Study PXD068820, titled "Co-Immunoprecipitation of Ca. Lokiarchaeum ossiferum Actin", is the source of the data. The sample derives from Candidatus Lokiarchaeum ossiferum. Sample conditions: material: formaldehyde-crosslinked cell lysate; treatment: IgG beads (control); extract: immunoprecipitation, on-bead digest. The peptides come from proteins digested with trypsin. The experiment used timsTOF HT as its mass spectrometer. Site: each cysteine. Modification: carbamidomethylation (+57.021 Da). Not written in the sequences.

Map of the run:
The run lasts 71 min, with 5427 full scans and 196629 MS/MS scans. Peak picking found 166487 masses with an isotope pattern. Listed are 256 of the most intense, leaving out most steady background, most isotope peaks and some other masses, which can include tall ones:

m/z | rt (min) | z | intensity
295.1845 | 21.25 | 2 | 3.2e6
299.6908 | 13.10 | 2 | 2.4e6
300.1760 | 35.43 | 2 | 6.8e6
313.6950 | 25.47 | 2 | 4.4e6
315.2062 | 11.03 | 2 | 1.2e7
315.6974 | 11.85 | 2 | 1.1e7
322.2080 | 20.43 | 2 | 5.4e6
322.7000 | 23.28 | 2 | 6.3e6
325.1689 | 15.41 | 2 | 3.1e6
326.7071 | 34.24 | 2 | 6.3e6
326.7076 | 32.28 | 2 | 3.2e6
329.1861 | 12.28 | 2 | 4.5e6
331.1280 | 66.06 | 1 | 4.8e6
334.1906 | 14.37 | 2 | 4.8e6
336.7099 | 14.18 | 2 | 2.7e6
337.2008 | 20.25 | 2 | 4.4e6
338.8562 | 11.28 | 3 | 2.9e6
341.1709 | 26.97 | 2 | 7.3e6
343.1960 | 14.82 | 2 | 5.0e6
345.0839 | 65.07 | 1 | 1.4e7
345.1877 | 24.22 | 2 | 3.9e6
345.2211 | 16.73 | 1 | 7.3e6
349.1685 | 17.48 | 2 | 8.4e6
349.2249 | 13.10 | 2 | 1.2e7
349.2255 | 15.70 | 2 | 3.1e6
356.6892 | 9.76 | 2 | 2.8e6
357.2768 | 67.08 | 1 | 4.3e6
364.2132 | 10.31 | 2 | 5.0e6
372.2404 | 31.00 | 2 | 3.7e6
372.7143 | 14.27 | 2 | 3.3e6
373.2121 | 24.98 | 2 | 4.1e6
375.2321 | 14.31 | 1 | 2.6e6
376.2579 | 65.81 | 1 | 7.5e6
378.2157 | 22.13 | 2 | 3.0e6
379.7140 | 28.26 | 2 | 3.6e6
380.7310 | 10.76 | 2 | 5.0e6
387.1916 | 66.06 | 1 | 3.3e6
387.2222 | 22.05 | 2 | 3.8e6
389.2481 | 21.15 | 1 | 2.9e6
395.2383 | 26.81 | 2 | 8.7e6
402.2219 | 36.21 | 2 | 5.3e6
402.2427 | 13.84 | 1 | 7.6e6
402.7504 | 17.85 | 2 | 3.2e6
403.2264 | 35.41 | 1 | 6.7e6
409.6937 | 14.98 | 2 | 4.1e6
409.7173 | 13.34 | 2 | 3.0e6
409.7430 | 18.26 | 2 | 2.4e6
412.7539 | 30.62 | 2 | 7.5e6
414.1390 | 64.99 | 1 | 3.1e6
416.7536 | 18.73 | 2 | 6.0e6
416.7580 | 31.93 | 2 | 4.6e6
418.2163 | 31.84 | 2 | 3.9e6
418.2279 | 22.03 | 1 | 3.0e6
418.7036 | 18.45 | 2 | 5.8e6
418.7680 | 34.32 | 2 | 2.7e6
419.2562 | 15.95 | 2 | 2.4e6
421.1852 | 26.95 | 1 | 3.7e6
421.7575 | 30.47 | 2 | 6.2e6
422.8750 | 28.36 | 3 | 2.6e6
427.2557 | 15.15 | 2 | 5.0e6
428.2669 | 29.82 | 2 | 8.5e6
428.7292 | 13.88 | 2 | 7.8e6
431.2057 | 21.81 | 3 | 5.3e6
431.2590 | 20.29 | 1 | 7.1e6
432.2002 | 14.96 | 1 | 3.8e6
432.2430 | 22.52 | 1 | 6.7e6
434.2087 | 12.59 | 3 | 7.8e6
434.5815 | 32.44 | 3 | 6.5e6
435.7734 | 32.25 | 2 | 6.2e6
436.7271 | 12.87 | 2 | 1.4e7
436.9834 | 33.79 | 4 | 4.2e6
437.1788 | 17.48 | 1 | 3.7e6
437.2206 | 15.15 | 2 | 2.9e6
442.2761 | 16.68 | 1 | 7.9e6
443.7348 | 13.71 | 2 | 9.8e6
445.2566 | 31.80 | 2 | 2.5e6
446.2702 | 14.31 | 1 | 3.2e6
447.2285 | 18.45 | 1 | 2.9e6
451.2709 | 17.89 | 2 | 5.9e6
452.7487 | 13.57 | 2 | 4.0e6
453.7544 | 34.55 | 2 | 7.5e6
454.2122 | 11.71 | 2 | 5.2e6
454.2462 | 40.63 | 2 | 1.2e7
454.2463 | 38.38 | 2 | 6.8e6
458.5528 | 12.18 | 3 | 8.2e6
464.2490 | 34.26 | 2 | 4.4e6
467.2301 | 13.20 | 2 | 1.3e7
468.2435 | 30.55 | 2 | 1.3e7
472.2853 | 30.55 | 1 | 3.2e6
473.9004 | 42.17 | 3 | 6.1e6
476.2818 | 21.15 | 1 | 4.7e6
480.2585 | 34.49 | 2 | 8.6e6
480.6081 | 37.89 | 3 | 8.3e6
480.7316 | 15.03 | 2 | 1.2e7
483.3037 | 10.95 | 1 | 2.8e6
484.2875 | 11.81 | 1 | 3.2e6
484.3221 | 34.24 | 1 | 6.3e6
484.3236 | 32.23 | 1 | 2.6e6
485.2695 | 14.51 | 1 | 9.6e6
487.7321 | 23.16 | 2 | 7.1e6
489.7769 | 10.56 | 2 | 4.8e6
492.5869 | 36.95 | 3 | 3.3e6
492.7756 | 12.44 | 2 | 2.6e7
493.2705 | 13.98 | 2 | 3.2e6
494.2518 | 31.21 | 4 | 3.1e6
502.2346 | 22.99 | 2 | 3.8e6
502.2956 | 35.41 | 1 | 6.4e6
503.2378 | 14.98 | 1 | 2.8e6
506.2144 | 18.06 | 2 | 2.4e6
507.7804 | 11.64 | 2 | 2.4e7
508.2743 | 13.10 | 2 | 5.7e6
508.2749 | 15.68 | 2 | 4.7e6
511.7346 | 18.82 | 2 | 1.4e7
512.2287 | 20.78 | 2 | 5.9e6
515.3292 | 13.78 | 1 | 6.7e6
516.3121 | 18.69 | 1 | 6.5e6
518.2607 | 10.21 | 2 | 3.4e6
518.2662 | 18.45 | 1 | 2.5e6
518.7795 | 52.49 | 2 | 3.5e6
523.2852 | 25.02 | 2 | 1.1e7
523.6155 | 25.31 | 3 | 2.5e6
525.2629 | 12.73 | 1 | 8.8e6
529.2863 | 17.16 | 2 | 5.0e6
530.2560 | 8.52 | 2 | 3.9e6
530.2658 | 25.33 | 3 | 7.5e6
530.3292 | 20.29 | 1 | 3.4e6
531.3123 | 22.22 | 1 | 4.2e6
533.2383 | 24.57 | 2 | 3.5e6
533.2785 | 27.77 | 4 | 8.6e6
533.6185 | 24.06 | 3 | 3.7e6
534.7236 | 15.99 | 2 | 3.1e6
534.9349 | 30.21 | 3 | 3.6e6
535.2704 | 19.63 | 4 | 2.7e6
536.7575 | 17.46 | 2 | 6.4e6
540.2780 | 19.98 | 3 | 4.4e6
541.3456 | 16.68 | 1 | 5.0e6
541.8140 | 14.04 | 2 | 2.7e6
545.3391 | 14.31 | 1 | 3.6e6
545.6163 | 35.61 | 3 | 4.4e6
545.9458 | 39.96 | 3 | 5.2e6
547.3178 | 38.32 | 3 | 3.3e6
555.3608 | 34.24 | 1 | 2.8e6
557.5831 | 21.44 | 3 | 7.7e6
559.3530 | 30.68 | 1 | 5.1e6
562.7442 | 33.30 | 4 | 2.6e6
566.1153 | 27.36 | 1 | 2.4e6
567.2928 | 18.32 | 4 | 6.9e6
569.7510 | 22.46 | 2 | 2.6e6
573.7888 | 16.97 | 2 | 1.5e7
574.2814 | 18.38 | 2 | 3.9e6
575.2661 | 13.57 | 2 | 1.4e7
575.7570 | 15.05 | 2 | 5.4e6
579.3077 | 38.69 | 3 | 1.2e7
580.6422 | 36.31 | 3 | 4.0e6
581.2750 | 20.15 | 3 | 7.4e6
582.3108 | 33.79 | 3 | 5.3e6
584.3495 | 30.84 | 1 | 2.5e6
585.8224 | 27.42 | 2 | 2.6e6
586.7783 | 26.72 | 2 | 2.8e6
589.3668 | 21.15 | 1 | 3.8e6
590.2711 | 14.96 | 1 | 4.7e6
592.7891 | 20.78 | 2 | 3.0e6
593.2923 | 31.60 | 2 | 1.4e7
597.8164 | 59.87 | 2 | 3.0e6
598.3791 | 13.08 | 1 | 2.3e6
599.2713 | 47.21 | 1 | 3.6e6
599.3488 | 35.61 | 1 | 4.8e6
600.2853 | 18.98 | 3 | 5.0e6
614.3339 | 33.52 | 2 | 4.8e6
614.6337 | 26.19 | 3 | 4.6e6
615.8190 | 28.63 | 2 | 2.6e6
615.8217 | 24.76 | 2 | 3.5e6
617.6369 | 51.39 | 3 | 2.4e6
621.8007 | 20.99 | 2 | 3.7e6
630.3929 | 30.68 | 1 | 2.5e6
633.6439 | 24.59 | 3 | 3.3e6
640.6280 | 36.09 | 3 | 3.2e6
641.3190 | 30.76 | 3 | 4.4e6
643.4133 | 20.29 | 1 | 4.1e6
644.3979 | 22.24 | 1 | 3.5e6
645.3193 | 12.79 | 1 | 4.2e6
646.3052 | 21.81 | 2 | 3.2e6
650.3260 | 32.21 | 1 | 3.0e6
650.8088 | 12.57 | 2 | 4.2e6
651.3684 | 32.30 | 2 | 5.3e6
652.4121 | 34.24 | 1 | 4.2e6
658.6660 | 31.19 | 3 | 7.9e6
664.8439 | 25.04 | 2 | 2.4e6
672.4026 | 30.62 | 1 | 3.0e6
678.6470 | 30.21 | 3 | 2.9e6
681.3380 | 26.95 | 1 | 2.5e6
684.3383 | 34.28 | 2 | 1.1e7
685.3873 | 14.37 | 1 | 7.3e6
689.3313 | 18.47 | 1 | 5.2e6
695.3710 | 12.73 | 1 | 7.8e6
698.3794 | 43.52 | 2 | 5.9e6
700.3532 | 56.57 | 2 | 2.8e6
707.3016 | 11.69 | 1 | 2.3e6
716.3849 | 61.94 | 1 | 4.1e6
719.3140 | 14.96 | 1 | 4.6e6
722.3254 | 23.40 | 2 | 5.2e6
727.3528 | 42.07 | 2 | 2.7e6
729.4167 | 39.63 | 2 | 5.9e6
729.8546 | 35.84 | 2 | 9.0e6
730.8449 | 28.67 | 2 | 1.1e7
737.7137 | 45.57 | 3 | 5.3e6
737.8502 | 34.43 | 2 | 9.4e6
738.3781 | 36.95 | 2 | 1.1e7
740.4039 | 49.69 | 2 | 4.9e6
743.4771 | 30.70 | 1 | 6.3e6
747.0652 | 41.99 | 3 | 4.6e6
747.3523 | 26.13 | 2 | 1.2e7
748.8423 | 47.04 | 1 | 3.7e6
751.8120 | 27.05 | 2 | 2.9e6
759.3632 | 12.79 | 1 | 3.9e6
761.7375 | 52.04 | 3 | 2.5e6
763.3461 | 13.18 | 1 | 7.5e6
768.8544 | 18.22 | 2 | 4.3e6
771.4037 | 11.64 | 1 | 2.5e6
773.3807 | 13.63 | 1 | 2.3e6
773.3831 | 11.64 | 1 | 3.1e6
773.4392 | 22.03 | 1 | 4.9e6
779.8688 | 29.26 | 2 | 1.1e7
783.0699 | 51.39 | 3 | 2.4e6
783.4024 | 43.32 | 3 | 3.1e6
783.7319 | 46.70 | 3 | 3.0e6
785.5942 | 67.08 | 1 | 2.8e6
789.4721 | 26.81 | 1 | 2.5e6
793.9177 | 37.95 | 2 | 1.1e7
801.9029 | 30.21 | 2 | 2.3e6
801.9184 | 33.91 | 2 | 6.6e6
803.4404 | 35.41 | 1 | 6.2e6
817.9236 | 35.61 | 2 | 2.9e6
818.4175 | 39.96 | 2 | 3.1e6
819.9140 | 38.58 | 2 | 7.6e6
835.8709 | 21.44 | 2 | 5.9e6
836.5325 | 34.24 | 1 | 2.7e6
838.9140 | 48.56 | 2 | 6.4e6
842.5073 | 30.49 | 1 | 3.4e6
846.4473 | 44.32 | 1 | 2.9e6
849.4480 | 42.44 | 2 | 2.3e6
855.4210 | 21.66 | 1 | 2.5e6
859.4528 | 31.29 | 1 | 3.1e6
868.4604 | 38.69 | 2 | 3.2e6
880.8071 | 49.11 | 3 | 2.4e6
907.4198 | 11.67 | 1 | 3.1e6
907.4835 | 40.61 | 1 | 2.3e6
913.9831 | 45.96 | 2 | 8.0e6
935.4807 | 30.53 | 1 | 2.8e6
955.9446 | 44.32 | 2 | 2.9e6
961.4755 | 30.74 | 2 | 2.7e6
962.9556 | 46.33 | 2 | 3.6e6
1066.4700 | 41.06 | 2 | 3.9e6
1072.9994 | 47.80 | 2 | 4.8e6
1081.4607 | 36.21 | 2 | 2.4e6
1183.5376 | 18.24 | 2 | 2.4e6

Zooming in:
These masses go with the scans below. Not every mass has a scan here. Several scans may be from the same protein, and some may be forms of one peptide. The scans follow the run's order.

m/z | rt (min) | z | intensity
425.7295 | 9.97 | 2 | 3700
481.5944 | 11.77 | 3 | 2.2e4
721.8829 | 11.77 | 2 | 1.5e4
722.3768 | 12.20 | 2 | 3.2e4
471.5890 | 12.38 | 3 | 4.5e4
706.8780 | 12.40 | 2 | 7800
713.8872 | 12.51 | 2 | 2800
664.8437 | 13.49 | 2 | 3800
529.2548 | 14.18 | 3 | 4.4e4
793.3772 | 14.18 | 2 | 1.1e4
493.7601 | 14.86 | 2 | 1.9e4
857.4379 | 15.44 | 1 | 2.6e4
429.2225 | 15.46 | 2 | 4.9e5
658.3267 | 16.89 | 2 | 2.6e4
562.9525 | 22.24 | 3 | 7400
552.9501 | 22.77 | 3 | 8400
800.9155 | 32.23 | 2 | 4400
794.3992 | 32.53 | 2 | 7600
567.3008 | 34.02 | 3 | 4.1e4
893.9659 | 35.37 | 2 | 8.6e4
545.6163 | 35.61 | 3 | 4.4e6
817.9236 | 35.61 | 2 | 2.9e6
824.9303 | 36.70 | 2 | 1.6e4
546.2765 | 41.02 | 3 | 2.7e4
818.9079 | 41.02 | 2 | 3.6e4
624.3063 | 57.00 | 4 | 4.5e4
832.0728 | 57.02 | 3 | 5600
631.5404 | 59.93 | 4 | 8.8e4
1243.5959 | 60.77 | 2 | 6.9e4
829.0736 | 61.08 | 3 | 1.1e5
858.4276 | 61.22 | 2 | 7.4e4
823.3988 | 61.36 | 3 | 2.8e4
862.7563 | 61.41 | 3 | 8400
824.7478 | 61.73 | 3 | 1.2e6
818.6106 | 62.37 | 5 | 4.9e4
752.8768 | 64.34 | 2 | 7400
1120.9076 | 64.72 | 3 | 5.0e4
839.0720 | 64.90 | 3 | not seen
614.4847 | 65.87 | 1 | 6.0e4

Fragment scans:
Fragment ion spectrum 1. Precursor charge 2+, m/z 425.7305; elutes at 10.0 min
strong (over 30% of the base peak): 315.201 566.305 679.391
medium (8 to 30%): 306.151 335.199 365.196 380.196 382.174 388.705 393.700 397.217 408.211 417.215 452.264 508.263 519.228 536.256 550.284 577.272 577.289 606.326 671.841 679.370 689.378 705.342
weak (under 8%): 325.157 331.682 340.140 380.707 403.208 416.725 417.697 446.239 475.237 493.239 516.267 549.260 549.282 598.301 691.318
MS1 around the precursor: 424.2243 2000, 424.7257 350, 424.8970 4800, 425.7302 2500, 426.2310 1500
Proposed sequence: GNLNHPAK
Estimated confidence: high, 99%
Runners-up: n/a
Protein: Tungsten-containing aldehyde ferredoxin oxidoreductase (NEF87_000081, A0ABY6HJT9)
Ion assignments: y3 315.201, y4 452.264, y5 566.305, y6 679.391, y7^2 397.217, b5 536.256, y5-NH3 549.282, y6-NH3^2 331.682, y7-NH3^2 388.705, b4-NH3 382.174, b5-NH3 519.228, a5 508.263, parent-H2O^2 416.725, parent-NH3^2 417.215, LNH internal 365.196

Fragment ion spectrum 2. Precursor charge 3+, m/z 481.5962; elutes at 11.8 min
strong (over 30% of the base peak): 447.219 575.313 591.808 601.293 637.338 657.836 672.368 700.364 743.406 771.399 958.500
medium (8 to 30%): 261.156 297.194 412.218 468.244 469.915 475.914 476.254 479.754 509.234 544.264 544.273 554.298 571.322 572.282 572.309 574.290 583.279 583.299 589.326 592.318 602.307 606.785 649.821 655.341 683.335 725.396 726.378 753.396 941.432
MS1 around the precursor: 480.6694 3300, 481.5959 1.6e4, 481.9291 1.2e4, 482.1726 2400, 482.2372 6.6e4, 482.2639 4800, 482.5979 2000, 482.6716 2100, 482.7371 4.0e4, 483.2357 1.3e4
Proposed sequence: KLNESQAPKADNK
Estimated confidence: high, 99%
Runners-up: n/a
Protein: Immunoglobulin G-binding protein A (spa, P38507, Staphylococcus aureus), a common contaminant
Ion assignments: y2 261.156, y4 447.219, y5 575.313, y6 672.368, y7 743.406, y9 958.500, y9^2 479.754, y10^2 544.273, y11^2 601.293, y12^2 657.836, b5 572.309, b6 700.364, b7 771.399, b11^2 591.808, y6-NH3 655.341, y7-H2O 725.396, y7-NH3 726.378, b4-NH3 468.244, b5-H2O 554.298, b6-NH3 683.335, b7-H2O 753.396, b11-NH3^2 583.299, parent-NH3^3 475.914, APK internal 297.194, PKAD internal 412.218

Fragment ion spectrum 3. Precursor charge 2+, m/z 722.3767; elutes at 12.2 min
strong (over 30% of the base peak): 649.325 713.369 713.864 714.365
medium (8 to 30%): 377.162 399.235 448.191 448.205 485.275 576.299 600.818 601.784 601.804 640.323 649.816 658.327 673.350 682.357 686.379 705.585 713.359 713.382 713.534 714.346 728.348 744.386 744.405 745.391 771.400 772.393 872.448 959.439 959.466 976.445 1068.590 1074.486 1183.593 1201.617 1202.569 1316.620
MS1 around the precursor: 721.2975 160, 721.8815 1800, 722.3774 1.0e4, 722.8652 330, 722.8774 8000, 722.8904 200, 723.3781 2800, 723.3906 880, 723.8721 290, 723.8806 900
Against scan 2, the neutral mass is about 0.97 Da heavier. Shared peaks include scan 2's b7. Moved by the same mass, divided by the ion's charge: that scan's y5 to 576.299, y6 to 673.350, y7 to 744.386, y9 to 959.466, y11^2 to 601.784.
Proposed sequence: KLNESQAPKADN[Deamidated]K
Estimated confidence: medium, 65%
Runners-up: n/a
Protein: Immunoglobulin G-binding protein A (spa, P38507, Staphylococcus aureus), a common contaminant, if the peptide is right
Ion assignments: y3 377.162, y4 448.205, y5 576.299, y6 673.350, y7 744.386, y8 872.448, y9 959.466, y11 1202.569, y11^2 601.784, y12^2 658.327, b4 485.275, b7 771.400, b12^2 649.325, y12-NH3^2 649.816, b6-H2O 682.357, b12-H2O^2 640.323, parent-H2O^2 713.369, parent-NH3^2 713.864, parent-NH3^2 M+1 714.365

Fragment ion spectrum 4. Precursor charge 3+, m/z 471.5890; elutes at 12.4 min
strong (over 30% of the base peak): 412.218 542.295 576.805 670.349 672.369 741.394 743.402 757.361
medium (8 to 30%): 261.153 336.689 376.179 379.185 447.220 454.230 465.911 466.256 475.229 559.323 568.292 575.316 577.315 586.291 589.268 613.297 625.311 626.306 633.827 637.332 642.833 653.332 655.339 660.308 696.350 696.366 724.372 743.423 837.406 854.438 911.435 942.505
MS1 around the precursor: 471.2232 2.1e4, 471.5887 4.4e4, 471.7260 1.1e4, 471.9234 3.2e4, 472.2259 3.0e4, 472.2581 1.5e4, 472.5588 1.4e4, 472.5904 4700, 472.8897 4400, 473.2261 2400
Proposed sequence: KLNDAQAPKADNK
Estimated confidence: high, 99%
Runners-up: n/a
Protein: Immunoglobulin G-binding protein A (spa, P38507, Staphylococcus aureus), a common contaminant
Ion assignments: y2 261.153, y3 376.179, y4 447.220, y5 575.316, y6 672.369, y6^2 336.689, y7 743.402, y9 942.505, y11^2 586.291, y12^2 642.833, b5 542.295, b6 670.349, b7 741.394, b11^2 576.805, b12^2 633.827, y6-NH3 655.339, y8-NH3 854.438, b4-NH3 454.230, b6-NH3 653.332, b7-NH3 724.372, b11-NH3^2 568.292, b12-NH3^2 625.311, parent-NH3^3 465.911, PKAD internal 412.218

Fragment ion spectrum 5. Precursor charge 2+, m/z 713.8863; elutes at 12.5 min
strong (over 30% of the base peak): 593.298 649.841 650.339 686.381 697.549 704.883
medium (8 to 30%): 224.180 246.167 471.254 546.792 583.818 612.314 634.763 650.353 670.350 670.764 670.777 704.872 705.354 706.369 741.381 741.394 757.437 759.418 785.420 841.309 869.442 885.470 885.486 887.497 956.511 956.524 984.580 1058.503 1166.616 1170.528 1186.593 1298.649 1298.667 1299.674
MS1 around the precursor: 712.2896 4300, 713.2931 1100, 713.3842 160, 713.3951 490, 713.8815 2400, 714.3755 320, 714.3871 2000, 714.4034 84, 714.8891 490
Proposed sequence: KLNDAQAPK[Methyl]ADNK
Estimated confidence: low, 50%
Runners-up: KLNDAQAPKAD[Methyl]NK - low, 40%
These differ only in where the modification sits.
Protein: Immunoglobulin G-binding protein A (spa, P38507, Staphylococcus aureus), a common contaminant
Ion assignments (best match): y6 686.381, y8 885.486, y9 956.511, y11^2 593.298, y12 1298.667, y12^2 649.841, b4 471.254, b6 670.350, b7 741.394, b11 1166.616, b11^2 583.818, parent-H2O^2 704.883, y12^2 M+1 650.339, y12 M+1 1299.674

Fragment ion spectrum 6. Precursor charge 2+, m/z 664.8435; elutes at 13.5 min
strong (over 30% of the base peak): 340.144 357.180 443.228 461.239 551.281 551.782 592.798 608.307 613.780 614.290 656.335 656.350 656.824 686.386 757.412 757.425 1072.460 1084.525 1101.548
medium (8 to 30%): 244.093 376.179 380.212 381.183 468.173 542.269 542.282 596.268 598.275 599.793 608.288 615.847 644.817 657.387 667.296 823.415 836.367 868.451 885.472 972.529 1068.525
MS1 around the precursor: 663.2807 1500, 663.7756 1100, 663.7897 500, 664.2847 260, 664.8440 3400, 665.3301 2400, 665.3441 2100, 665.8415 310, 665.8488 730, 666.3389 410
Proposed sequence: no peptide assigned

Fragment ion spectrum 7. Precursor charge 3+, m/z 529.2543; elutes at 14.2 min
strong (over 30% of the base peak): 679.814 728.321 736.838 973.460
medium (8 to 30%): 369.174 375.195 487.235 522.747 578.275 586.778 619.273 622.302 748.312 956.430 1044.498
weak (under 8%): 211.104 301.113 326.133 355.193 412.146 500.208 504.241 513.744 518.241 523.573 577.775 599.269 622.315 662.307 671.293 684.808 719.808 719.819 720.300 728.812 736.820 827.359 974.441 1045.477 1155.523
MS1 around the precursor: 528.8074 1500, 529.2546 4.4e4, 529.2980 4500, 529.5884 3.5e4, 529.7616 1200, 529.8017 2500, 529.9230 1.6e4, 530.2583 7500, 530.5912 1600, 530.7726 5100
Proposed sequence: LNDAQAPKEEDNNK
Estimated confidence: high, 99%
Runners-up: n/a
Protein: Immunoglobulin G-binding protein A (spa, P38507, Staphylococcus aureus), a common contaminant
Ion assignments: y3 375.195, y5 619.273, y6 748.312, y8 973.460, y8^2 487.235, y9 1044.498, y9^2 522.747, y10^2 586.778, y11^2 622.302, y12^2 679.814, y13^2 736.838, y8-NH3 956.430, y9-H2O^2 513.744, y10-NH3 1155.523, y10-H2O^2 577.775, y10-NH3^2 578.275, y12-NH3^2 671.293, y13-NH3^2 728.321, b2-NH3 211.104, b3-NH3 326.133, parent-NH3^3 523.573, NDA internal 301.113, PKEED internal 599.269

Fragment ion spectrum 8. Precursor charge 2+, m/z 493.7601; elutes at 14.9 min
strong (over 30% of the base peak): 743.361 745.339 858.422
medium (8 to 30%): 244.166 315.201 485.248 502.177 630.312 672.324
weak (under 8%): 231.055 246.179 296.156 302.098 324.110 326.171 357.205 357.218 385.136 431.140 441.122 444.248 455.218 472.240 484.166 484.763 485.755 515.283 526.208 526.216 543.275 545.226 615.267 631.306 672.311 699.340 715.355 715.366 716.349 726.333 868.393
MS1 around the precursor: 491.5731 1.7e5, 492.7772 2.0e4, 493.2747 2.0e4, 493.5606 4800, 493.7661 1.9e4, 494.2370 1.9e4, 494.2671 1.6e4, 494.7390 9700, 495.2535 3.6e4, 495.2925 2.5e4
Proposed sequence: KLN[Deamidated]DAQ[Deamidated]APK
Estimated confidence: high, 99%
Runners-up: n/a
Protein: Immunoglobulin G-binding protein A (spa, P38507, Staphylococcus aureus), a common contaminant
Ion assignments: y2 244.166, y3 315.201, y4 444.248, y5 515.283, y6 630.312, y7 745.339, y8 858.422, b3 357.218, b4 472.240, b5 543.275, b6 672.324, b7 743.361, b4-NH3 455.218, b7-NH3 726.333, a7 715.366, parent-H2O^2 484.763, parent-NH3^2 485.248, N[Deamidated]DA internal 302.098, N[Deamidated]DAQ[Deamidated] internal 431.140

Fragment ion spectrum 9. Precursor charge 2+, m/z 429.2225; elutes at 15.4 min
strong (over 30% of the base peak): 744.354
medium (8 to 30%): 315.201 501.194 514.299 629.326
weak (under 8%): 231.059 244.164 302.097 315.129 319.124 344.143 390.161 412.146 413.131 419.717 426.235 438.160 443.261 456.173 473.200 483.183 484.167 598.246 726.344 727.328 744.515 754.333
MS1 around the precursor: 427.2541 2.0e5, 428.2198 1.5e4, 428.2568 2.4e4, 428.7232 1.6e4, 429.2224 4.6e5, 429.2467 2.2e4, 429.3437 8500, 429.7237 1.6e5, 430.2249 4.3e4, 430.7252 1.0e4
Proposed sequence: LN[Deamidated]DAQAPK
Estimated confidence: high, 99%
Runners-up: n/a
Protein: Immunoglobulin G-binding protein A (spa, P38507, Staphylococcus aureus), a common contaminant
Ion assignments: y2 244.164, y3 315.201, y4 443.261, y5 514.299, y6 629.326, y7 744.354, b3 344.143, y4-NH3 426.235, y7-H2O 726.344, y7-NH3 727.328, N[Deamidated]D internal 231.059, N[Deamidated]DA internal 302.097, DAQ internal 315.129

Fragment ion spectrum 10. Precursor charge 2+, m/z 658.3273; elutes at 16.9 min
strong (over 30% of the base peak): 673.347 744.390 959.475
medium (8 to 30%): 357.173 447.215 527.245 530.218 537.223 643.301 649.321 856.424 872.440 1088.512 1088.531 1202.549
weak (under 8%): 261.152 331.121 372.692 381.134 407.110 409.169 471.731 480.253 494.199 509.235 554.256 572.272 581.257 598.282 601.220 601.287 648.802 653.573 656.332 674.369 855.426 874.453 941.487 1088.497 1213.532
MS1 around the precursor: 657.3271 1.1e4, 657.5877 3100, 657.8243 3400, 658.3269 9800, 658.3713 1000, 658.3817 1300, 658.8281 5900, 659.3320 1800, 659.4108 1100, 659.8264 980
Proposed sequence: not identified

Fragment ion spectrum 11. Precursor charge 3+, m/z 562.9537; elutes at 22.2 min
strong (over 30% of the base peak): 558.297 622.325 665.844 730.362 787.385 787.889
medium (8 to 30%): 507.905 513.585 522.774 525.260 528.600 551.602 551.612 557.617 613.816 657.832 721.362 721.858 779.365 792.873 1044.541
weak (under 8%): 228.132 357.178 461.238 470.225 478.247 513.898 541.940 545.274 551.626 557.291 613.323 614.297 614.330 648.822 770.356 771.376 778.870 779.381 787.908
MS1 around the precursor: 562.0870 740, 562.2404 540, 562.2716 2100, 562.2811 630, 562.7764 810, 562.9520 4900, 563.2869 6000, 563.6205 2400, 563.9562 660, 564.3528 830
Proposed sequence: unknown

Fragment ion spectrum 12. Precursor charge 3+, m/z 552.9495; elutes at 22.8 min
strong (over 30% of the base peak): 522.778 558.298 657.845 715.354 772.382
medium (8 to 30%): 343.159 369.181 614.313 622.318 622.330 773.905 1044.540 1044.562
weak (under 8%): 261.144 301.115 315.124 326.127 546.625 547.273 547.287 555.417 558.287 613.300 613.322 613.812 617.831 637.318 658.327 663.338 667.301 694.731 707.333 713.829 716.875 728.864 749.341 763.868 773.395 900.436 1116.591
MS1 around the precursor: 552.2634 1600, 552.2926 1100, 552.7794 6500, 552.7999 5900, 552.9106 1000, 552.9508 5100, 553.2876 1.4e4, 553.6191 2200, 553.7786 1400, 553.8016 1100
Proposed sequence: no confident match

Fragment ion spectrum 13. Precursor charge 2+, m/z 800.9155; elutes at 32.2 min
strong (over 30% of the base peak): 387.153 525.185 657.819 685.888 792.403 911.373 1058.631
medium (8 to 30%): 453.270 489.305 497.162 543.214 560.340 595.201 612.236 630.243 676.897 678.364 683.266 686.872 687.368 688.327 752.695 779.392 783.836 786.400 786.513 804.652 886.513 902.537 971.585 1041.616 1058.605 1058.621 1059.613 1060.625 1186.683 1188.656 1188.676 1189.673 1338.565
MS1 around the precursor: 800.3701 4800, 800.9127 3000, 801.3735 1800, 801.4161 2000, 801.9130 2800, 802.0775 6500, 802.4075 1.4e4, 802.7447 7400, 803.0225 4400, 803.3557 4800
Proposed sequence: DDPSQSANLLAEAK[Methyl]K
Estimated confidence: low, 50%
Runners-up: DDPSQSANLLAE[Methyl]AKK - very low, 35%; DDPSQSANLLAEAKK[Methyl] - very low, 5%
These differ only in where the modification sits.
Protein: Immunoglobulin G-binding protein A (spa, P38507, Staphylococcus aureus), a common contaminant
Ion assignments (best match): y4 489.305, y5 560.340, y7 786.513, y9 971.585, y10 1058.621, y11 1186.683, y13^2 685.888, b5 543.214, b6 630.243, b6-H2O 612.236, b7-H2O 683.266, b9-NH3 911.373, parent-NH3^2 792.403

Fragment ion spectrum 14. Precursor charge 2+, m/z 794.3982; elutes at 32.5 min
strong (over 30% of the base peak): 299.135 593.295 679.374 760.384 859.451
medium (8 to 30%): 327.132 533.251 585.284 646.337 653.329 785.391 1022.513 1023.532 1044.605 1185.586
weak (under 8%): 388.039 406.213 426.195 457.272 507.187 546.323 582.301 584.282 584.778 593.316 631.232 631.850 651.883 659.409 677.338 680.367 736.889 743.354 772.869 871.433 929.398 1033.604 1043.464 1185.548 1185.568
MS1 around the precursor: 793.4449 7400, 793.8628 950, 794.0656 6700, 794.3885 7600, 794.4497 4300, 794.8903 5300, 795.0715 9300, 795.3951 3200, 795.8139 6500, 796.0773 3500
Proposed sequence: DDPSQ[Deamidated]SANLLAEAKK
Estimated confidence: medium, 80%
Runners-up: n/a
Protein: Immunoglobulin G-binding protein A (spa, P38507, Staphylococcus aureus), a common contaminant, if the peptide is right
Ion assignments: y5 546.323, y6 659.409, y10 1044.605, y13^2 679.374, y14^2 736.889, b6 631.232, b9 929.398, y4-H2O 457.272, parent-H2O^2 785.391

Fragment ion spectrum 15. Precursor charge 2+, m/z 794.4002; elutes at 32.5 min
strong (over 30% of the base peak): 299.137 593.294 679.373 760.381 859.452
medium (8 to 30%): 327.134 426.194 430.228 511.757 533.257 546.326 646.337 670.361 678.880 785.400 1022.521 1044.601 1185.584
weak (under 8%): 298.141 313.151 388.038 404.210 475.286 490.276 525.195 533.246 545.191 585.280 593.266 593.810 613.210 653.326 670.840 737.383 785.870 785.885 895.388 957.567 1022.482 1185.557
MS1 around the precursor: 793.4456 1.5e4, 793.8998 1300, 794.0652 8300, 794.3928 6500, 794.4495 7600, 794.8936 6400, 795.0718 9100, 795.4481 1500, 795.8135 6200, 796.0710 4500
Proposed sequence: DDPSQSANLLAEAKK at M+1
Estimated confidence: medium, 70%
Runners-up: DDPSQ[Deamidated]SANLLAEAKK - very low, 15%
Either deamidation, or the instrument picked a heavier isotope.
Protein: Immunoglobulin G-binding protein A (spa, P38507, Staphylococcus aureus), a common contaminant
Ion assignments (best match): y4 475.286, y5 546.326, y9 957.567, y10 1044.601, y13^2 678.880, y13-NH3^2 670.361, b5-H2O 525.195, b6-NH3 613.210, parent-NH3^2 785.400

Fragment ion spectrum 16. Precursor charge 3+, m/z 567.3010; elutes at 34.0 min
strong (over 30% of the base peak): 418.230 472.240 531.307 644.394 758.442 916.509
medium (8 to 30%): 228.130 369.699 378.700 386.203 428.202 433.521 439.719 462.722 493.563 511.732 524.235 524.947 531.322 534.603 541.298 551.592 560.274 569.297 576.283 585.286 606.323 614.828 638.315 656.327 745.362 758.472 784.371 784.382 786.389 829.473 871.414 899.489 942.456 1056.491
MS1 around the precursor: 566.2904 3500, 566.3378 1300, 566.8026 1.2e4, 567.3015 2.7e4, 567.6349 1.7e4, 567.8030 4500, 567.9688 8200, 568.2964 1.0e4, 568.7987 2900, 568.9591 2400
Proposed sequence: LKDDPSQSANLLAEAK
Estimated confidence: high, 99%
Runners-up: n/a
Protein: Immunoglobulin G-binding protein A (spa, P38507, Staphylococcus aureus), a common contaminant
Ion assignments: y4 418.230, y5 531.307, y6 644.394, y7 758.442, y8 829.473, y9 916.509, y12^2 614.828, b4 472.240, b5 569.297, b6 656.327, b7 784.382, b8 871.414, b9 942.456, b10 1056.491, b11^2 585.286, y9-NH3 899.489, y12-NH3^2 606.323, b6-H2O 638.315, b9-H2O^2 462.722, b11-H2O^2 576.283, a5 541.298, SANL internal 386.203

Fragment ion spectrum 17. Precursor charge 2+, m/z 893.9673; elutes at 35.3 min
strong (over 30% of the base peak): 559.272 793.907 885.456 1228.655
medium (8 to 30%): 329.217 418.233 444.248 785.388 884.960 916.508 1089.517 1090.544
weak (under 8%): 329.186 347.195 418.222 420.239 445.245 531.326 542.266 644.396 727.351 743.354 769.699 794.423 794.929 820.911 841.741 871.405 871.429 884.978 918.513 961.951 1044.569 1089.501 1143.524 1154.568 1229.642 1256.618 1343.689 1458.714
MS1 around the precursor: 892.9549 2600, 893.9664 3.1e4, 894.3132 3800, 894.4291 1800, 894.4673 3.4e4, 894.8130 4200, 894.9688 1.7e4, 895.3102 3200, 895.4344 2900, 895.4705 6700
Compared with scan 16, this peptide measures about 87.04 Da heavier. Recurring here: scan 16's y4, y6 and y9. Moved by the same mass: that scan's b4 to 559.272 (b5 here), b6 to 743.354 (b7 here), b7 to 871.405 (b8 here), b10 to 1143.524 (b11 here).
Proposed sequence: SLKDDPSQSANLLAEAK
Estimated confidence: high, 99%
Runners-up: n/a
Protein: Immunoglobulin G-binding protein A (spa, P38507, Staphylococcus aureus), a common contaminant
Ion assignments: y3 347.195, y4 418.233, y6 644.396, y9 916.508, y10 1044.569, y12 1228.655, y13 1343.689, y14 1458.714, y15^2 793.907, b3 329.217, b4 444.248, b5 559.272, b7 743.354, b8 871.405, b11 1143.524, b12 1256.618, b15^2 785.388, b16^2 820.911, y3-H2O 329.186, parent-H2O^2 884.960, parent-NH3^2 885.456

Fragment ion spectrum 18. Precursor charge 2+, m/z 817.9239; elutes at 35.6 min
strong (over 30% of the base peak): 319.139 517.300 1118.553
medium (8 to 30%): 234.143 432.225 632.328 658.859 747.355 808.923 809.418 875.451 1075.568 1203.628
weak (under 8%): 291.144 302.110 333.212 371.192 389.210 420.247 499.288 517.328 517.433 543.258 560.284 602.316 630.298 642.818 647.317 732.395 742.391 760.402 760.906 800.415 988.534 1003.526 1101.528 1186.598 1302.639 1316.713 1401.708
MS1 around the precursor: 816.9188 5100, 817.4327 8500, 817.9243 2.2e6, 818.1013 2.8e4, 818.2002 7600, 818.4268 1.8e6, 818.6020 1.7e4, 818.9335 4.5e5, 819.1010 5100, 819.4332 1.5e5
Proposed sequence: NGFIQSLKDDPSVSK
Estimated confidence: high, 99%
Runners-up: n/a
Protein: Immunoglobulin G-binding protein A (spa, P38507, Staphylococcus aureus), a common contaminant
Ion assignments: y2 234.143, y3 333.212, y4 420.247, y5 517.300, y6 632.328, y7 747.355, y8 875.451, y9 988.534, y10 1075.568, y11 1203.628, y11^2 602.316, y12 1316.713, y12^2 658.859, y13^2 732.395, y14^2 760.906, b3 319.139, b4 432.225, b5 560.284, b6 647.317, b7 760.402, b9 1003.526, b10 1118.553, b12 1302.639, b13 1401.708, y5-H2O 499.288, y11-NH3 1186.598, b5-NH3 543.258, b7-H2O 742.391, b10-NH3 1101.528, b12-H2O^2 642.818, a3 291.144, parent-H2O^2 808.923, parent-NH3^2 809.418, PSVS internal 371.192

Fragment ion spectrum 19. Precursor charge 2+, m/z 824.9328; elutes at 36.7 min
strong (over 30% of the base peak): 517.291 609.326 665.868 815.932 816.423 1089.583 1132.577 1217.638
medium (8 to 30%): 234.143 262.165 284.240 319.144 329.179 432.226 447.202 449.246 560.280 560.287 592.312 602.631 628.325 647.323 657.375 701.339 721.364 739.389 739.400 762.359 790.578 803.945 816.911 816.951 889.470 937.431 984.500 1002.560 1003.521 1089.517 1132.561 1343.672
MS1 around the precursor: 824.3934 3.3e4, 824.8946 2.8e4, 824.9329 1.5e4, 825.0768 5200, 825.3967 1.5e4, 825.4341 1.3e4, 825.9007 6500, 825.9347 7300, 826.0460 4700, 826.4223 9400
Proposed sequence: unknown

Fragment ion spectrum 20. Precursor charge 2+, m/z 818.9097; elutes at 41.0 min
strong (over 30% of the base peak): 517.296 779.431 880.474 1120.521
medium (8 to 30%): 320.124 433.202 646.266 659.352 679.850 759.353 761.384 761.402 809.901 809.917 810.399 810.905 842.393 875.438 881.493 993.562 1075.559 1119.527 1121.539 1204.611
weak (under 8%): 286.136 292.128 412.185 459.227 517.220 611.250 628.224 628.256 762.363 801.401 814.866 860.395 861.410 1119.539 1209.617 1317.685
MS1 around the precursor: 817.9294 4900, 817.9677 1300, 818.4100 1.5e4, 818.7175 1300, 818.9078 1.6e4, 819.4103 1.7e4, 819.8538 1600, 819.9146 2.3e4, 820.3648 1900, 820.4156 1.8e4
Against scan 18, this peptide measures about 1.97 Da heavier. Shared peaks include scan 18's y5, y8 and y10. Moved by the same mass: that scan's b7 to 762.363, b10 to 1120.521.
Proposed sequence: N[Deamidated]GFIQ[Deamidated]SLKDDPSVSK
Estimated confidence: fairly high, 85%
Runners-up: n/a
Protein: Immunoglobulin G-binding protein A (spa, P38507, Staphylococcus aureus), a common contaminant
Ion assignments: y5 517.296, y8 875.438, y10 1075.559, y11 1204.611, y12 1317.685, y12^2 659.352, y14^2 761.402, b3 320.124, b4 433.202, b7 762.363, b10 1120.521, a3 292.128, parent-H2O^2 809.901, parent-NH3^2 810.399, parent-NH3^2 M+1 810.905

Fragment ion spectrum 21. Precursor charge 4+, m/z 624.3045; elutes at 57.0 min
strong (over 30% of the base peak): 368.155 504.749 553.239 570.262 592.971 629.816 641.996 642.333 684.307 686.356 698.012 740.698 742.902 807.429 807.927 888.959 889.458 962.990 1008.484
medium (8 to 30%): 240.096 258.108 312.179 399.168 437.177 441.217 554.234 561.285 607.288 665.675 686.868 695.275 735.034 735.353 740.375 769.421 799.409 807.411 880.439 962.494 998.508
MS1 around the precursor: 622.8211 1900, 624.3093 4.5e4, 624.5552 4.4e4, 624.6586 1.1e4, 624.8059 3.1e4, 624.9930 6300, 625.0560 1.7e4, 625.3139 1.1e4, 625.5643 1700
Proposed sequence: EQQNAFYEILHLPNLTEEQR, carrying a sodium ion in place of a proton (+21.982 Da) at an undetermined site
Estimated confidence: fairly high, 90%
Runners-up: n/a
Protein: Immunoglobulin G-binding protein A (spa, P38507, Staphylococcus aureus), a common contaminant
Ion assignments: y5 684.307, y8 1008.484, y8^2 504.749, y9^2 561.285, y10^2 629.816, y11^2 686.356, y12^2 742.902, y13^2 807.411, y14^2 888.959, y14^3 592.971, y15^2 962.494, y15^3 641.996, y16^3 665.675, b2 258.108, y3-NH3 437.177, y14-NH3^2 880.439, b2-H2O 240.096, b3-H2O 368.155, b5-H2O 553.239, b5-NH3 554.234, b12-NH3^2 735.353, y15^3 M+1 642.333, y14^2 M+1 889.458, y15^2 M+1 962.990

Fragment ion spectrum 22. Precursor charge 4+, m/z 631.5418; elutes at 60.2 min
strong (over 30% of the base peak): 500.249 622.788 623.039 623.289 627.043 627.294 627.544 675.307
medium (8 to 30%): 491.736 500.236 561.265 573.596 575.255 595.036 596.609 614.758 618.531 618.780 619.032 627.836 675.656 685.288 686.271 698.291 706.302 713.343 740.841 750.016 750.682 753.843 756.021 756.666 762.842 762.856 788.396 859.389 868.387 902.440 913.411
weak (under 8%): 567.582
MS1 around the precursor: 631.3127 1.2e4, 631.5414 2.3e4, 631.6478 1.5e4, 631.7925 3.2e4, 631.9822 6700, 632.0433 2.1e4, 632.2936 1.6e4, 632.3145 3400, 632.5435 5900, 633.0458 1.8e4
Proposed sequence: EQQNAFYEILHLPNLNEEQR + a calcium ion in place of two protons (+37.947 Da) (site open)
Estimated confidence: low, 40%
Runners-up: n/a
Protein: Immunoglobulin G-binding protein A (spa, P38507, Staphylococcus aureus), a common contaminant, if the peptide is right
Ion assignments: y4 561.265, y5 675.307, y6 788.396, y7 902.440, y8^2 500.249, y17^3 713.343, y18^3 756.021, b11^2 706.302, b12^2 762.842, b14^2 868.387, y8-NH3^2 491.736, b12-H2O^2 753.843, b14-H2O^2 859.389, parent-H2O^4 627.043, parent-NH3^4 627.294, parent-NH3^4 M+1 627.544

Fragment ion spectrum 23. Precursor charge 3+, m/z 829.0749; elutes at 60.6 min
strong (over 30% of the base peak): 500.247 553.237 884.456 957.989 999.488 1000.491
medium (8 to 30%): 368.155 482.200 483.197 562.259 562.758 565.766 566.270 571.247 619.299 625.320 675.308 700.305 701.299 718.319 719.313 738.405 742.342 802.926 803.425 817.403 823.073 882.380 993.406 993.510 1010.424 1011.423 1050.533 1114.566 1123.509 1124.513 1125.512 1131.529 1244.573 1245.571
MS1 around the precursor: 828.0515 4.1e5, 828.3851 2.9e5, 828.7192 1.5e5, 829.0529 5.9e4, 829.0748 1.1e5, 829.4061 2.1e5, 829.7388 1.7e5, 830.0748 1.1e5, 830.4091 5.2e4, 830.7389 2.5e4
Proposed sequence: EQQNAFYEILHLPNLNEEQR
Estimated confidence: high, 99%
Runners-up: n/a
Protein: Immunoglobulin G-binding protein A (spa, P38507, Staphylococcus aureus), a common contaminant
Ion assignments: y5 675.308, y8 999.488, y8^2 500.247, y10^2 625.320, y12^2 738.405, y13^2 802.926, y14^2 884.456, y15^2 957.989, y16^2 993.510, y17^2 1050.533, y18^2 1114.566, b5 571.247, b6 718.319, b8 1010.424, b9 1123.509, b3-H2O 368.155, b4-H2O 482.200, b5-H2O 553.237, b6-H2O 700.305, b8-NH3 993.406, parent-H2O^3 823.073, y13^2 M+1 803.425, y8 M+1 1000.491, b8 M+1 1011.423, b9 M+1 1124.513, b9 M+2 1125.512

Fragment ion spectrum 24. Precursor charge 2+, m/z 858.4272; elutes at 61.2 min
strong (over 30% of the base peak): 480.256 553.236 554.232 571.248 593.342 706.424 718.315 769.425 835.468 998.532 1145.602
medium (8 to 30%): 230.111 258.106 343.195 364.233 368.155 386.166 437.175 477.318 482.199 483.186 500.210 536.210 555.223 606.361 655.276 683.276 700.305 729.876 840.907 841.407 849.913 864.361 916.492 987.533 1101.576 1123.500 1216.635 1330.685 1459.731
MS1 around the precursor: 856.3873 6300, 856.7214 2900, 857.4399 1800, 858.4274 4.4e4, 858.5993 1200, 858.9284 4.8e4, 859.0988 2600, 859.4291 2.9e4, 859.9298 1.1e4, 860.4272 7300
Against scan 23, this peptide measures about 769.36 Da lighter. The peaks in common include that scan's b5, b6 and b9. Moved by the same mass, divided by the ion's charge: that scan's y18^2 to 729.876 (y12^2 here).
Proposed sequence: EQQNAFYEILHLPN
Estimated confidence: high, 99%
Runners-up: n/a
Protein: Immunoglobulin G-binding protein A (spa, P38507, Staphylococcus aureus), a common contaminant
Ion assignments: y2 230.111, y3 343.195, y4 480.256, y5 593.342, y6 706.424, y7 835.468, y8 998.532, y9 1145.602, y10 1216.635, y11 1330.685, y12^2 729.876, b2 258.106, b3 386.166, b4 500.210, b5 571.248, b6 718.315, b9 1123.500, b3-H2O 368.155, b4-H2O 482.199, b4-NH3 483.186, b5-H2O 553.236, b6-H2O 700.305, b7-NH3 864.361, parent-NH3^2 849.913, ILH internal 364.233, ILHL internal 477.318

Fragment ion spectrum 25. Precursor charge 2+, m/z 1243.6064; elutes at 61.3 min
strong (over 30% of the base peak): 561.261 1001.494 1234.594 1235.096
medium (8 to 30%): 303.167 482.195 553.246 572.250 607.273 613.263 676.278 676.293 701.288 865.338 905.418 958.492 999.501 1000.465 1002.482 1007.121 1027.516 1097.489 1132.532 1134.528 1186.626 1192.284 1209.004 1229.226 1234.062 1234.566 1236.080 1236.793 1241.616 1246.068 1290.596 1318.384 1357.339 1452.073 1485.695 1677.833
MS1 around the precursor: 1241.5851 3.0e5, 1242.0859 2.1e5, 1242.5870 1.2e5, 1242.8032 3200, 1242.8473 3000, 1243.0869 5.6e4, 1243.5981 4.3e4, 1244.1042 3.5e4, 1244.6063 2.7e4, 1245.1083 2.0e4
Proposed sequence: EQQNAFYEILHLPNLN[Deamidated]EEQR
Estimated confidence: low, 45%
Runners-up: n/a
Protein: Immunoglobulin G-binding protein A (spa, P38507, Staphylococcus aureus), a common contaminant, if the peptide is right
Ion assignments: y4 561.261, y5 676.293, y8 1000.465, y15^2 958.492, b4-H2O 482.195, b5-H2O 553.246, b6-NH3 701.288, parent-H2O^2 1234.594, parent-NH3^2 1235.096

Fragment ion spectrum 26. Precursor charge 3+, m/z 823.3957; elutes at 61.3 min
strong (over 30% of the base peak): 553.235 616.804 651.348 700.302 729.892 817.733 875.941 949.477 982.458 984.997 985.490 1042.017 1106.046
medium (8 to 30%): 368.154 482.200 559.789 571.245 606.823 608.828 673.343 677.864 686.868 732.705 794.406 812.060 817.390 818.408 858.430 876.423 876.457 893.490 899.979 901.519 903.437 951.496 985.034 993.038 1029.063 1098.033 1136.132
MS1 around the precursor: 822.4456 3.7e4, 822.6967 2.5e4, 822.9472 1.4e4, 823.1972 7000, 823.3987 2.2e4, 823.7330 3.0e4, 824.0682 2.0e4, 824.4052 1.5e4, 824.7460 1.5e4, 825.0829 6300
Proposed sequence: EQQNAFYEILHLPN[Ammonia-loss]LNEEQR
Estimated confidence: very low, 30%
Runners-up: EQQNAFYEILHLPNLN[Ammonia-loss]EEQR - very low, 30%; EQQNAFYEILHLPNLNEEQ[Ammonia-loss]R - very low, 15%
These differ only in where the modification sits.
Protein: Immunoglobulin G-binding protein A (spa, P38507, Staphylococcus aureus), a common contaminant, if the peptide is right
Ion assignments (best match): y8 982.458, y10^2 616.804, y11^2 673.343, y12^2 729.892, y13^2 794.406, y14^2 875.941, y15^2 949.477, y16^2 984.997, y17^2 1042.017, y18^2 1106.046, b5 571.245, b3-H2O 368.154, b4-H2O 482.200, b5-H2O 553.235, b6-H2O 700.302, parent-H2O^3 817.390, parent-NH3^3 817.733, y16^2 M+1 985.490

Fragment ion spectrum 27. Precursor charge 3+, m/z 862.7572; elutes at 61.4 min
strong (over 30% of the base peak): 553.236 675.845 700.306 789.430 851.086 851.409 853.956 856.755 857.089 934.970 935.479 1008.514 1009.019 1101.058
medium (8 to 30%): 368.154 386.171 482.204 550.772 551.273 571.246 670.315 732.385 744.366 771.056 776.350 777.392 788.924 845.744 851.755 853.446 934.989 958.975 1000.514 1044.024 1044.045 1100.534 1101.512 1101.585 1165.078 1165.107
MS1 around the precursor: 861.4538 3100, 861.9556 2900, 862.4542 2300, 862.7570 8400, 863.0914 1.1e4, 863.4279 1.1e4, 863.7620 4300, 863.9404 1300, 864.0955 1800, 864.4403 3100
Relative to scan 24, the neutral mass is about 870.41 Da heavier. Shared peaks include that scan's b3 and b5. Shifted by that mass, divided by the ion's charge: scan 24's y2 to 1100.534 (y9 here), y12^2 to 1165.078 (y19^2 here).
Proposed sequence: EQQNAFYEILHLPNLTEEQRN
Estimated confidence: high, 99%
Runners-up: n/a
Protein: Immunoglobulin G-binding protein A (spa, P38507, Staphylococcus aureus), a common contaminant
Ion assignments: y6 776.350, y9 1100.534, y9^2 550.772, y11^2 675.845, y12^2 732.385, y13^2 788.924, y14^2 853.446, y15^2 934.970, y16^2 1008.514, y17^2 1044.024, y18^2 1101.058, y19^2 1165.078, b3 386.171, b5 571.246, b3-H2O 368.154, b4-H2O 482.204, b5-H2O 553.236, b6-H2O 700.306, parent-H2O^3 856.755, parent-NH3^3 857.089, y9^2 M+1 551.273, y15^2 M+1 935.479, y16^2 M+1 1009.019

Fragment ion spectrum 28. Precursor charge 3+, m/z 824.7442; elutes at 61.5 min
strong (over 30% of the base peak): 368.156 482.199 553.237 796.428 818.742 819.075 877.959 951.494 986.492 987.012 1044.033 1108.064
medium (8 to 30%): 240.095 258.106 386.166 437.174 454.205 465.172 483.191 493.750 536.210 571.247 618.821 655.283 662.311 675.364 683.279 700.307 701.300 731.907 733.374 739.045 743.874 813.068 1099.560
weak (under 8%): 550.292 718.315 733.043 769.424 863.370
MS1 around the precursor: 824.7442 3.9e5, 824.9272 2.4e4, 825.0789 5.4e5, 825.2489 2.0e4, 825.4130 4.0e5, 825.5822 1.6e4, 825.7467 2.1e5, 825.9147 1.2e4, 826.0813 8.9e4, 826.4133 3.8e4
Compared with scan 21, the neutral mass is about 21.98 Da lighter. The peaks in common include that scan's b2. Shifted by that mass, divided by the ion's charge: that scan's y8 to 986.492, y8^2 to 493.750, y9^2 to 550.292, y10^2 to 618.821, y11^2 to 675.364.
Proposed sequence: EQQNAFYEILHLPNLTEEQR
Estimated confidence: high, 99%
Runners-up: n/a
Protein: Immunoglobulin G-binding protein A (spa, P38507, Staphylococcus aureus), a common contaminant
Ion assignments: y5 662.311, y8 986.492, y8^2 493.750, y9^2 550.292, y10^2 618.821, y11^2 675.364, y12^2 731.907, y13^2 796.428, y14^2 877.959, y15^2 951.494, y16^2 987.012, y17^2 1044.033, y18^2 1108.064, y18^3 739.045, b2 258.106, b3 386.166, b5 571.247, b6 718.315, b12^2 743.874, b3-H2O 368.156, b4-H2O 482.199, b5-H2O 553.237, b6-H2O 700.307, b7-H2O 863.370, parent-H2O^3 818.742, parent-NH3^3 819.075

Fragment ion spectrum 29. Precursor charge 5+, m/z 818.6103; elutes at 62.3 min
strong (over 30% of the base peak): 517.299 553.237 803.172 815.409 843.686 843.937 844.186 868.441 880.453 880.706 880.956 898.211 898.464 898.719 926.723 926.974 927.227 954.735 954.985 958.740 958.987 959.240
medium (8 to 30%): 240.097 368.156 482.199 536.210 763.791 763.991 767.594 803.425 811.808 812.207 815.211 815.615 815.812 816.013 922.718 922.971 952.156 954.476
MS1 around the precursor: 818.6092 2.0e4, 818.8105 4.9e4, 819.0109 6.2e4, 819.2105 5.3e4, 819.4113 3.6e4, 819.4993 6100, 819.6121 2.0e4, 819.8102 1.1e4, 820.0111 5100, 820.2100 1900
Proposed sequence: EQQNAFYEILHLPNLTEEQRN[Deamidated]GFIQSLKDDPSVSK
Estimated confidence: very low, 35%
Runners-up: EQQNAFYEILHLPN[Deamidated]LTEEQRNGFIQSLKDDPSVSK - very low, 5%; EQQNAFYEILHLPNLTEEQRNGFIQSLKDDPSVSK at M+1 - very low, 5%
Protein: Immunoglobulin G-binding protein A (spa, P38507, Staphylococcus aureus), a common contaminant, if the peptide is right
Ion assignments (best match): y5 517.299, y23^3 868.441, b2-H2O 240.097, b3-H2O 368.156, b4-H2O 482.199, b5-H2O 553.237, parent-NH3^5 815.211, parent-NH3^5 M+1 815.409, parent-NH3^5 M+2 815.615, parent-NH3^5 M+3 815.812

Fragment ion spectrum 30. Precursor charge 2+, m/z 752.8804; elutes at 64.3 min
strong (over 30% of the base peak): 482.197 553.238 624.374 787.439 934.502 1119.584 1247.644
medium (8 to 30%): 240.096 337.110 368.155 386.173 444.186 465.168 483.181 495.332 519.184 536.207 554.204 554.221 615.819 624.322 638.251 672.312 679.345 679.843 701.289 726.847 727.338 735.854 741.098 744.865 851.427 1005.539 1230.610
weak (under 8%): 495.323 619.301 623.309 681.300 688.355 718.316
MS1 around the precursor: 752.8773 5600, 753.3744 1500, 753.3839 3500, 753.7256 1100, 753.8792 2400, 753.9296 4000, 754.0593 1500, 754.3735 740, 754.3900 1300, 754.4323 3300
Against scan 24, this peptide measures about 211.09 Da lighter. Shared peaks include that scan's b3 and b6. Moved by the same mass: scan 24's y6 to 495.332 (y4 here), y7 to 624.374 (y5 here), y8 to 787.439 (y6 here), y9 to 934.502 (y7 here), y10 to 1005.539 (y8 here).
Proposed sequence: EQQNAFYEILHL
Estimated confidence: high, 99%
Runners-up: n/a
Protein: Immunoglobulin G-binding protein A (spa, P38507, Staphylococcus aureus), a common contaminant
Ion assignments: y4 495.332, y5 624.374, y6 787.439, y7 934.502, y8 1005.539, y9 1119.584, y10 1247.644, y10^2 624.322, y11^2 688.355, b3 386.173, b6 718.316, y10-NH3 1230.610, y10-NH3^2 615.819, y11-H2O^2 679.345, y11-NH3^2 679.843, b2-H2O 240.096, b3-H2O 368.155, b4-H2O 482.197, b4-NH3 483.181, b5-H2O 553.238, b5-NH3 554.221, b6-NH3 701.289

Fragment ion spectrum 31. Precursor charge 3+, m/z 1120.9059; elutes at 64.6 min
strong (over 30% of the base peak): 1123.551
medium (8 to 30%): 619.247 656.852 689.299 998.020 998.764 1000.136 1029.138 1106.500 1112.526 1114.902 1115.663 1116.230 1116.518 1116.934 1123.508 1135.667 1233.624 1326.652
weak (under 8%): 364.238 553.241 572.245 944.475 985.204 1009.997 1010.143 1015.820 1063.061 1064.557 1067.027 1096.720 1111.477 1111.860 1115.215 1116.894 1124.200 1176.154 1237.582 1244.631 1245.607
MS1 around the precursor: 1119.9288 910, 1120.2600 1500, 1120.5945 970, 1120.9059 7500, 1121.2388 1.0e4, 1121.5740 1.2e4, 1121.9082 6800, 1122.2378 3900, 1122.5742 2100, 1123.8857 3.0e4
Proposed sequence: EQQNAFYEILHLPNLTEEQRN[Deamidated]GFIQSLK
Estimated confidence: low, 40%
Runners-up: EQQNAFYEILHLPN[Deamidated]LTEEQRNGFIQSLK - very low, 5%; EQQNAFYEILHLPNLTEEQRNGFIQ[Deamidated]SLK - very low, 5%
These differ only in where the modification sits.
Protein: Immunoglobulin G-binding protein A (spa, P38507, Staphylococcus aureus), a common contaminant, if the peptide is right
Ion assignments (best match): y18^2 1063.061, y20^2 1176.154, b9 1123.508, b5-H2O 553.241, b9-NH3 1106.500, parent-H2O^3 1114.902, parent-NH3^3 1115.215

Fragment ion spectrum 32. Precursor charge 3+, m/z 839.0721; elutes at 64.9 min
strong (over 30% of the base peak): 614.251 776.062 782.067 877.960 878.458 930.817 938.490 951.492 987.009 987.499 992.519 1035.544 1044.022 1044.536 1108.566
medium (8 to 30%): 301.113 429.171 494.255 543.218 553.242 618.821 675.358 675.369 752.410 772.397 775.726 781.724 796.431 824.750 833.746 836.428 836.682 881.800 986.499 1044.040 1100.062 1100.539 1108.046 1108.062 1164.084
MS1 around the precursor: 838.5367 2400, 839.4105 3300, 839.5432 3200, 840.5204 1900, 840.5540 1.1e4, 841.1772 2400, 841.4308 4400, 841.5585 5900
Proposed sequence: [Carbamyl]-EQQNAFYEILHLPNLTEEQR
Estimated confidence: low, 40%
Runners-up: n/a
Protein: Immunoglobulin G-binding protein A (spa, P38507, Staphylococcus aureus), a common contaminant, if the peptide is right
Ion assignments: y8 986.499, y10^2 618.821, y11^2 675.358, y13^2 796.431, y14^2 877.960, y15^2 951.492, y16^2 987.009, y17^2 1044.040, y18^2 1108.062, y19^3 781.724, b2 301.113, b3 429.171, b4 543.218, b5 614.251, y14^2 M+1 878.458

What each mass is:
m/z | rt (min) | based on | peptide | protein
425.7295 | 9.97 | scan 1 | GNLNHPAK | Tungsten-containing aldehyde ferredoxin oxidoreductase (A0ABY6HJT9)
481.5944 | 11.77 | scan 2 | KLNESQAPKADNK | spa of Staphylococcus aureus, a contaminant
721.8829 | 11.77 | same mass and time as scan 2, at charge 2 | KLNESQAPKADNK | spa of Staphylococcus aureus, a contaminant
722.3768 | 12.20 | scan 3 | KLNESQAPKADN[Deamidated]K (uncertain) | spa of Staphylococcus aureus, a contaminant, if the peptide is right
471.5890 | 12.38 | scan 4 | KLNDAQAPKADNK | spa of Staphylococcus aureus, a contaminant
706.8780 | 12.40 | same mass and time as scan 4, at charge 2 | KLNDAQAPKADNK | spa of Staphylococcus aureus, a contaminant
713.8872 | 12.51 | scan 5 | KLNDAQAPK[Methyl]ADNK (site uncertain) | spa of Staphylococcus aureus, a contaminant
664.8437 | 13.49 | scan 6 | unlabelled | -
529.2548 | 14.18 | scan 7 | LNDAQAPKEEDNNK | spa of Staphylococcus aureus, a contaminant
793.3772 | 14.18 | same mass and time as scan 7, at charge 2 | LNDAQAPKEEDNNK | spa of Staphylococcus aureus, a contaminant
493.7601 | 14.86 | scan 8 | KLN[Deamidated]DAQ[Deamidated]APK | spa of Staphylococcus aureus, a contaminant
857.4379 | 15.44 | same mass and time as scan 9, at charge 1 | LN[Deamidated]DAQAPK | spa of Staphylococcus aureus, a contaminant
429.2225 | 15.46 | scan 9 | LN[Deamidated]DAQAPK | spa of Staphylococcus aureus, a contaminant
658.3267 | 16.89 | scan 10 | unlabelled | -
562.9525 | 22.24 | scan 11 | unlabelled | -
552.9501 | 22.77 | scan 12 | unlabelled | -
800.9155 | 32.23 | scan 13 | DDPSQSANLLAEAK[Methyl]K (site uncertain) | spa of Staphylococcus aureus, a contaminant
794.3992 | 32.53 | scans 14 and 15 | DDPSQ[Deamidated]SANLLAEAKK (uncertain) | spa of Staphylococcus aureus, a contaminant, if the peptide is right
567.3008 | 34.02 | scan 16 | LKDDPSQSANLLAEAK | spa of Staphylococcus aureus, a contaminant
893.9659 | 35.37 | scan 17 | SLKDDPSQSANLLAEAK | spa of Staphylococcus aureus, a contaminant
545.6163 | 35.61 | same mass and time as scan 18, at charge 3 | NGFIQSLKDDPSVSK | spa of Staphylococcus aureus, a contaminant
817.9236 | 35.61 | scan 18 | NGFIQSLKDDPSVSK | spa of Staphylococcus aureus, a contaminant
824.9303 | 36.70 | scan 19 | unlabelled | -
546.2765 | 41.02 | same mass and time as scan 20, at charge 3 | N[Deamidated]GFIQ[Deamidated]SLKDDPSVSK | spa of Staphylococcus aureus, a contaminant
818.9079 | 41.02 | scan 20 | N[Deamidated]GFIQ[Deamidated]SLKDDPSVSK | spa of Staphylococcus aureus, a contaminant
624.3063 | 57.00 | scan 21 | EQQNAFYEILHLPNLTEEQR with a sodium ion in place of a proton (+21.982 Da); the site is not settled | spa of Staphylococcus aureus, a contaminant
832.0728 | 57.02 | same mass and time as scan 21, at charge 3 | EQQNAFYEILHLPNLTEEQR, carrying a sodium ion in place of a proton (+21.982 Da) at an undetermined site | spa of Staphylococcus aureus, a contaminant
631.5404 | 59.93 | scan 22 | EQQNAFYEILHLPNLNEEQR + a calcium ion in place of two protons (+37.947 Da) (site open) (only a guess) | spa of Staphylococcus aureus, a contaminant, if the peptide is right
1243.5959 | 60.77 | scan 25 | EQQNAFYEILHLPNLN[Deamidated]EEQR (only a guess) | spa of Staphylococcus aureus, a contaminant, if the peptide is right
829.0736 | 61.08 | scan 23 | EQQNAFYEILHLPNLNEEQR | spa of Staphylococcus aureus, a contaminant
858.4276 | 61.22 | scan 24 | EQQNAFYEILHLPN | spa of Staphylococcus aureus, a contaminant
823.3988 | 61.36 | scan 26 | EQQNAFYEILHLPN[Ammonia-loss]LNEEQR (only a guess) | spa of Staphylococcus aureus, a contaminant, if the peptide is right
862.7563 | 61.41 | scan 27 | EQQNAFYEILHLPNLTEEQRN | spa of Staphylococcus aureus, a contaminant
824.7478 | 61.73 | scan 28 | EQQNAFYEILHLPNLTEEQR | spa of Staphylococcus aureus, a contaminant
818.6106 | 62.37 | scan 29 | EQQNAFYEILHLPNLTEEQRN[Deamidated]GFIQSLKDDPSVSK (only a guess) | spa of Staphylococcus aureus, a contaminant, if the peptide is right
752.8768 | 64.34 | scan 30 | EQQNAFYEILHL | spa of Staphylococcus aureus, a contaminant
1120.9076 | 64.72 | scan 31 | EQQNAFYEILHLPNLTEEQRN[Deamidated]GFIQSLK (only a guess) | spa of Staphylococcus aureus, a contaminant, if the peptide is right
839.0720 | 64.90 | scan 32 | [Carbamyl]-EQQNAFYEILHLPNLTEEQR (only a guess) | spa of Staphylococcus aureus, a contaminant, if the peptide is right
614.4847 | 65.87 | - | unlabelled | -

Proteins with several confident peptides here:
- Scans 2, 4, 5, 7, 8, 9, 13, 15, 16, 17, 18, 20, 21, 23, 24, 27, 28 and 30: 14 peptides of Immunoglobulin G-binding protein A (spa, P38507, Staphylococcus aureus), a common contaminant. These scans cover residues 186-215, 219-238, 261-273, 277-311 and 320-333 of its 508 residues. Scans 3, 14, 22, 25, 26, 29, 31 and 32 may belong here too.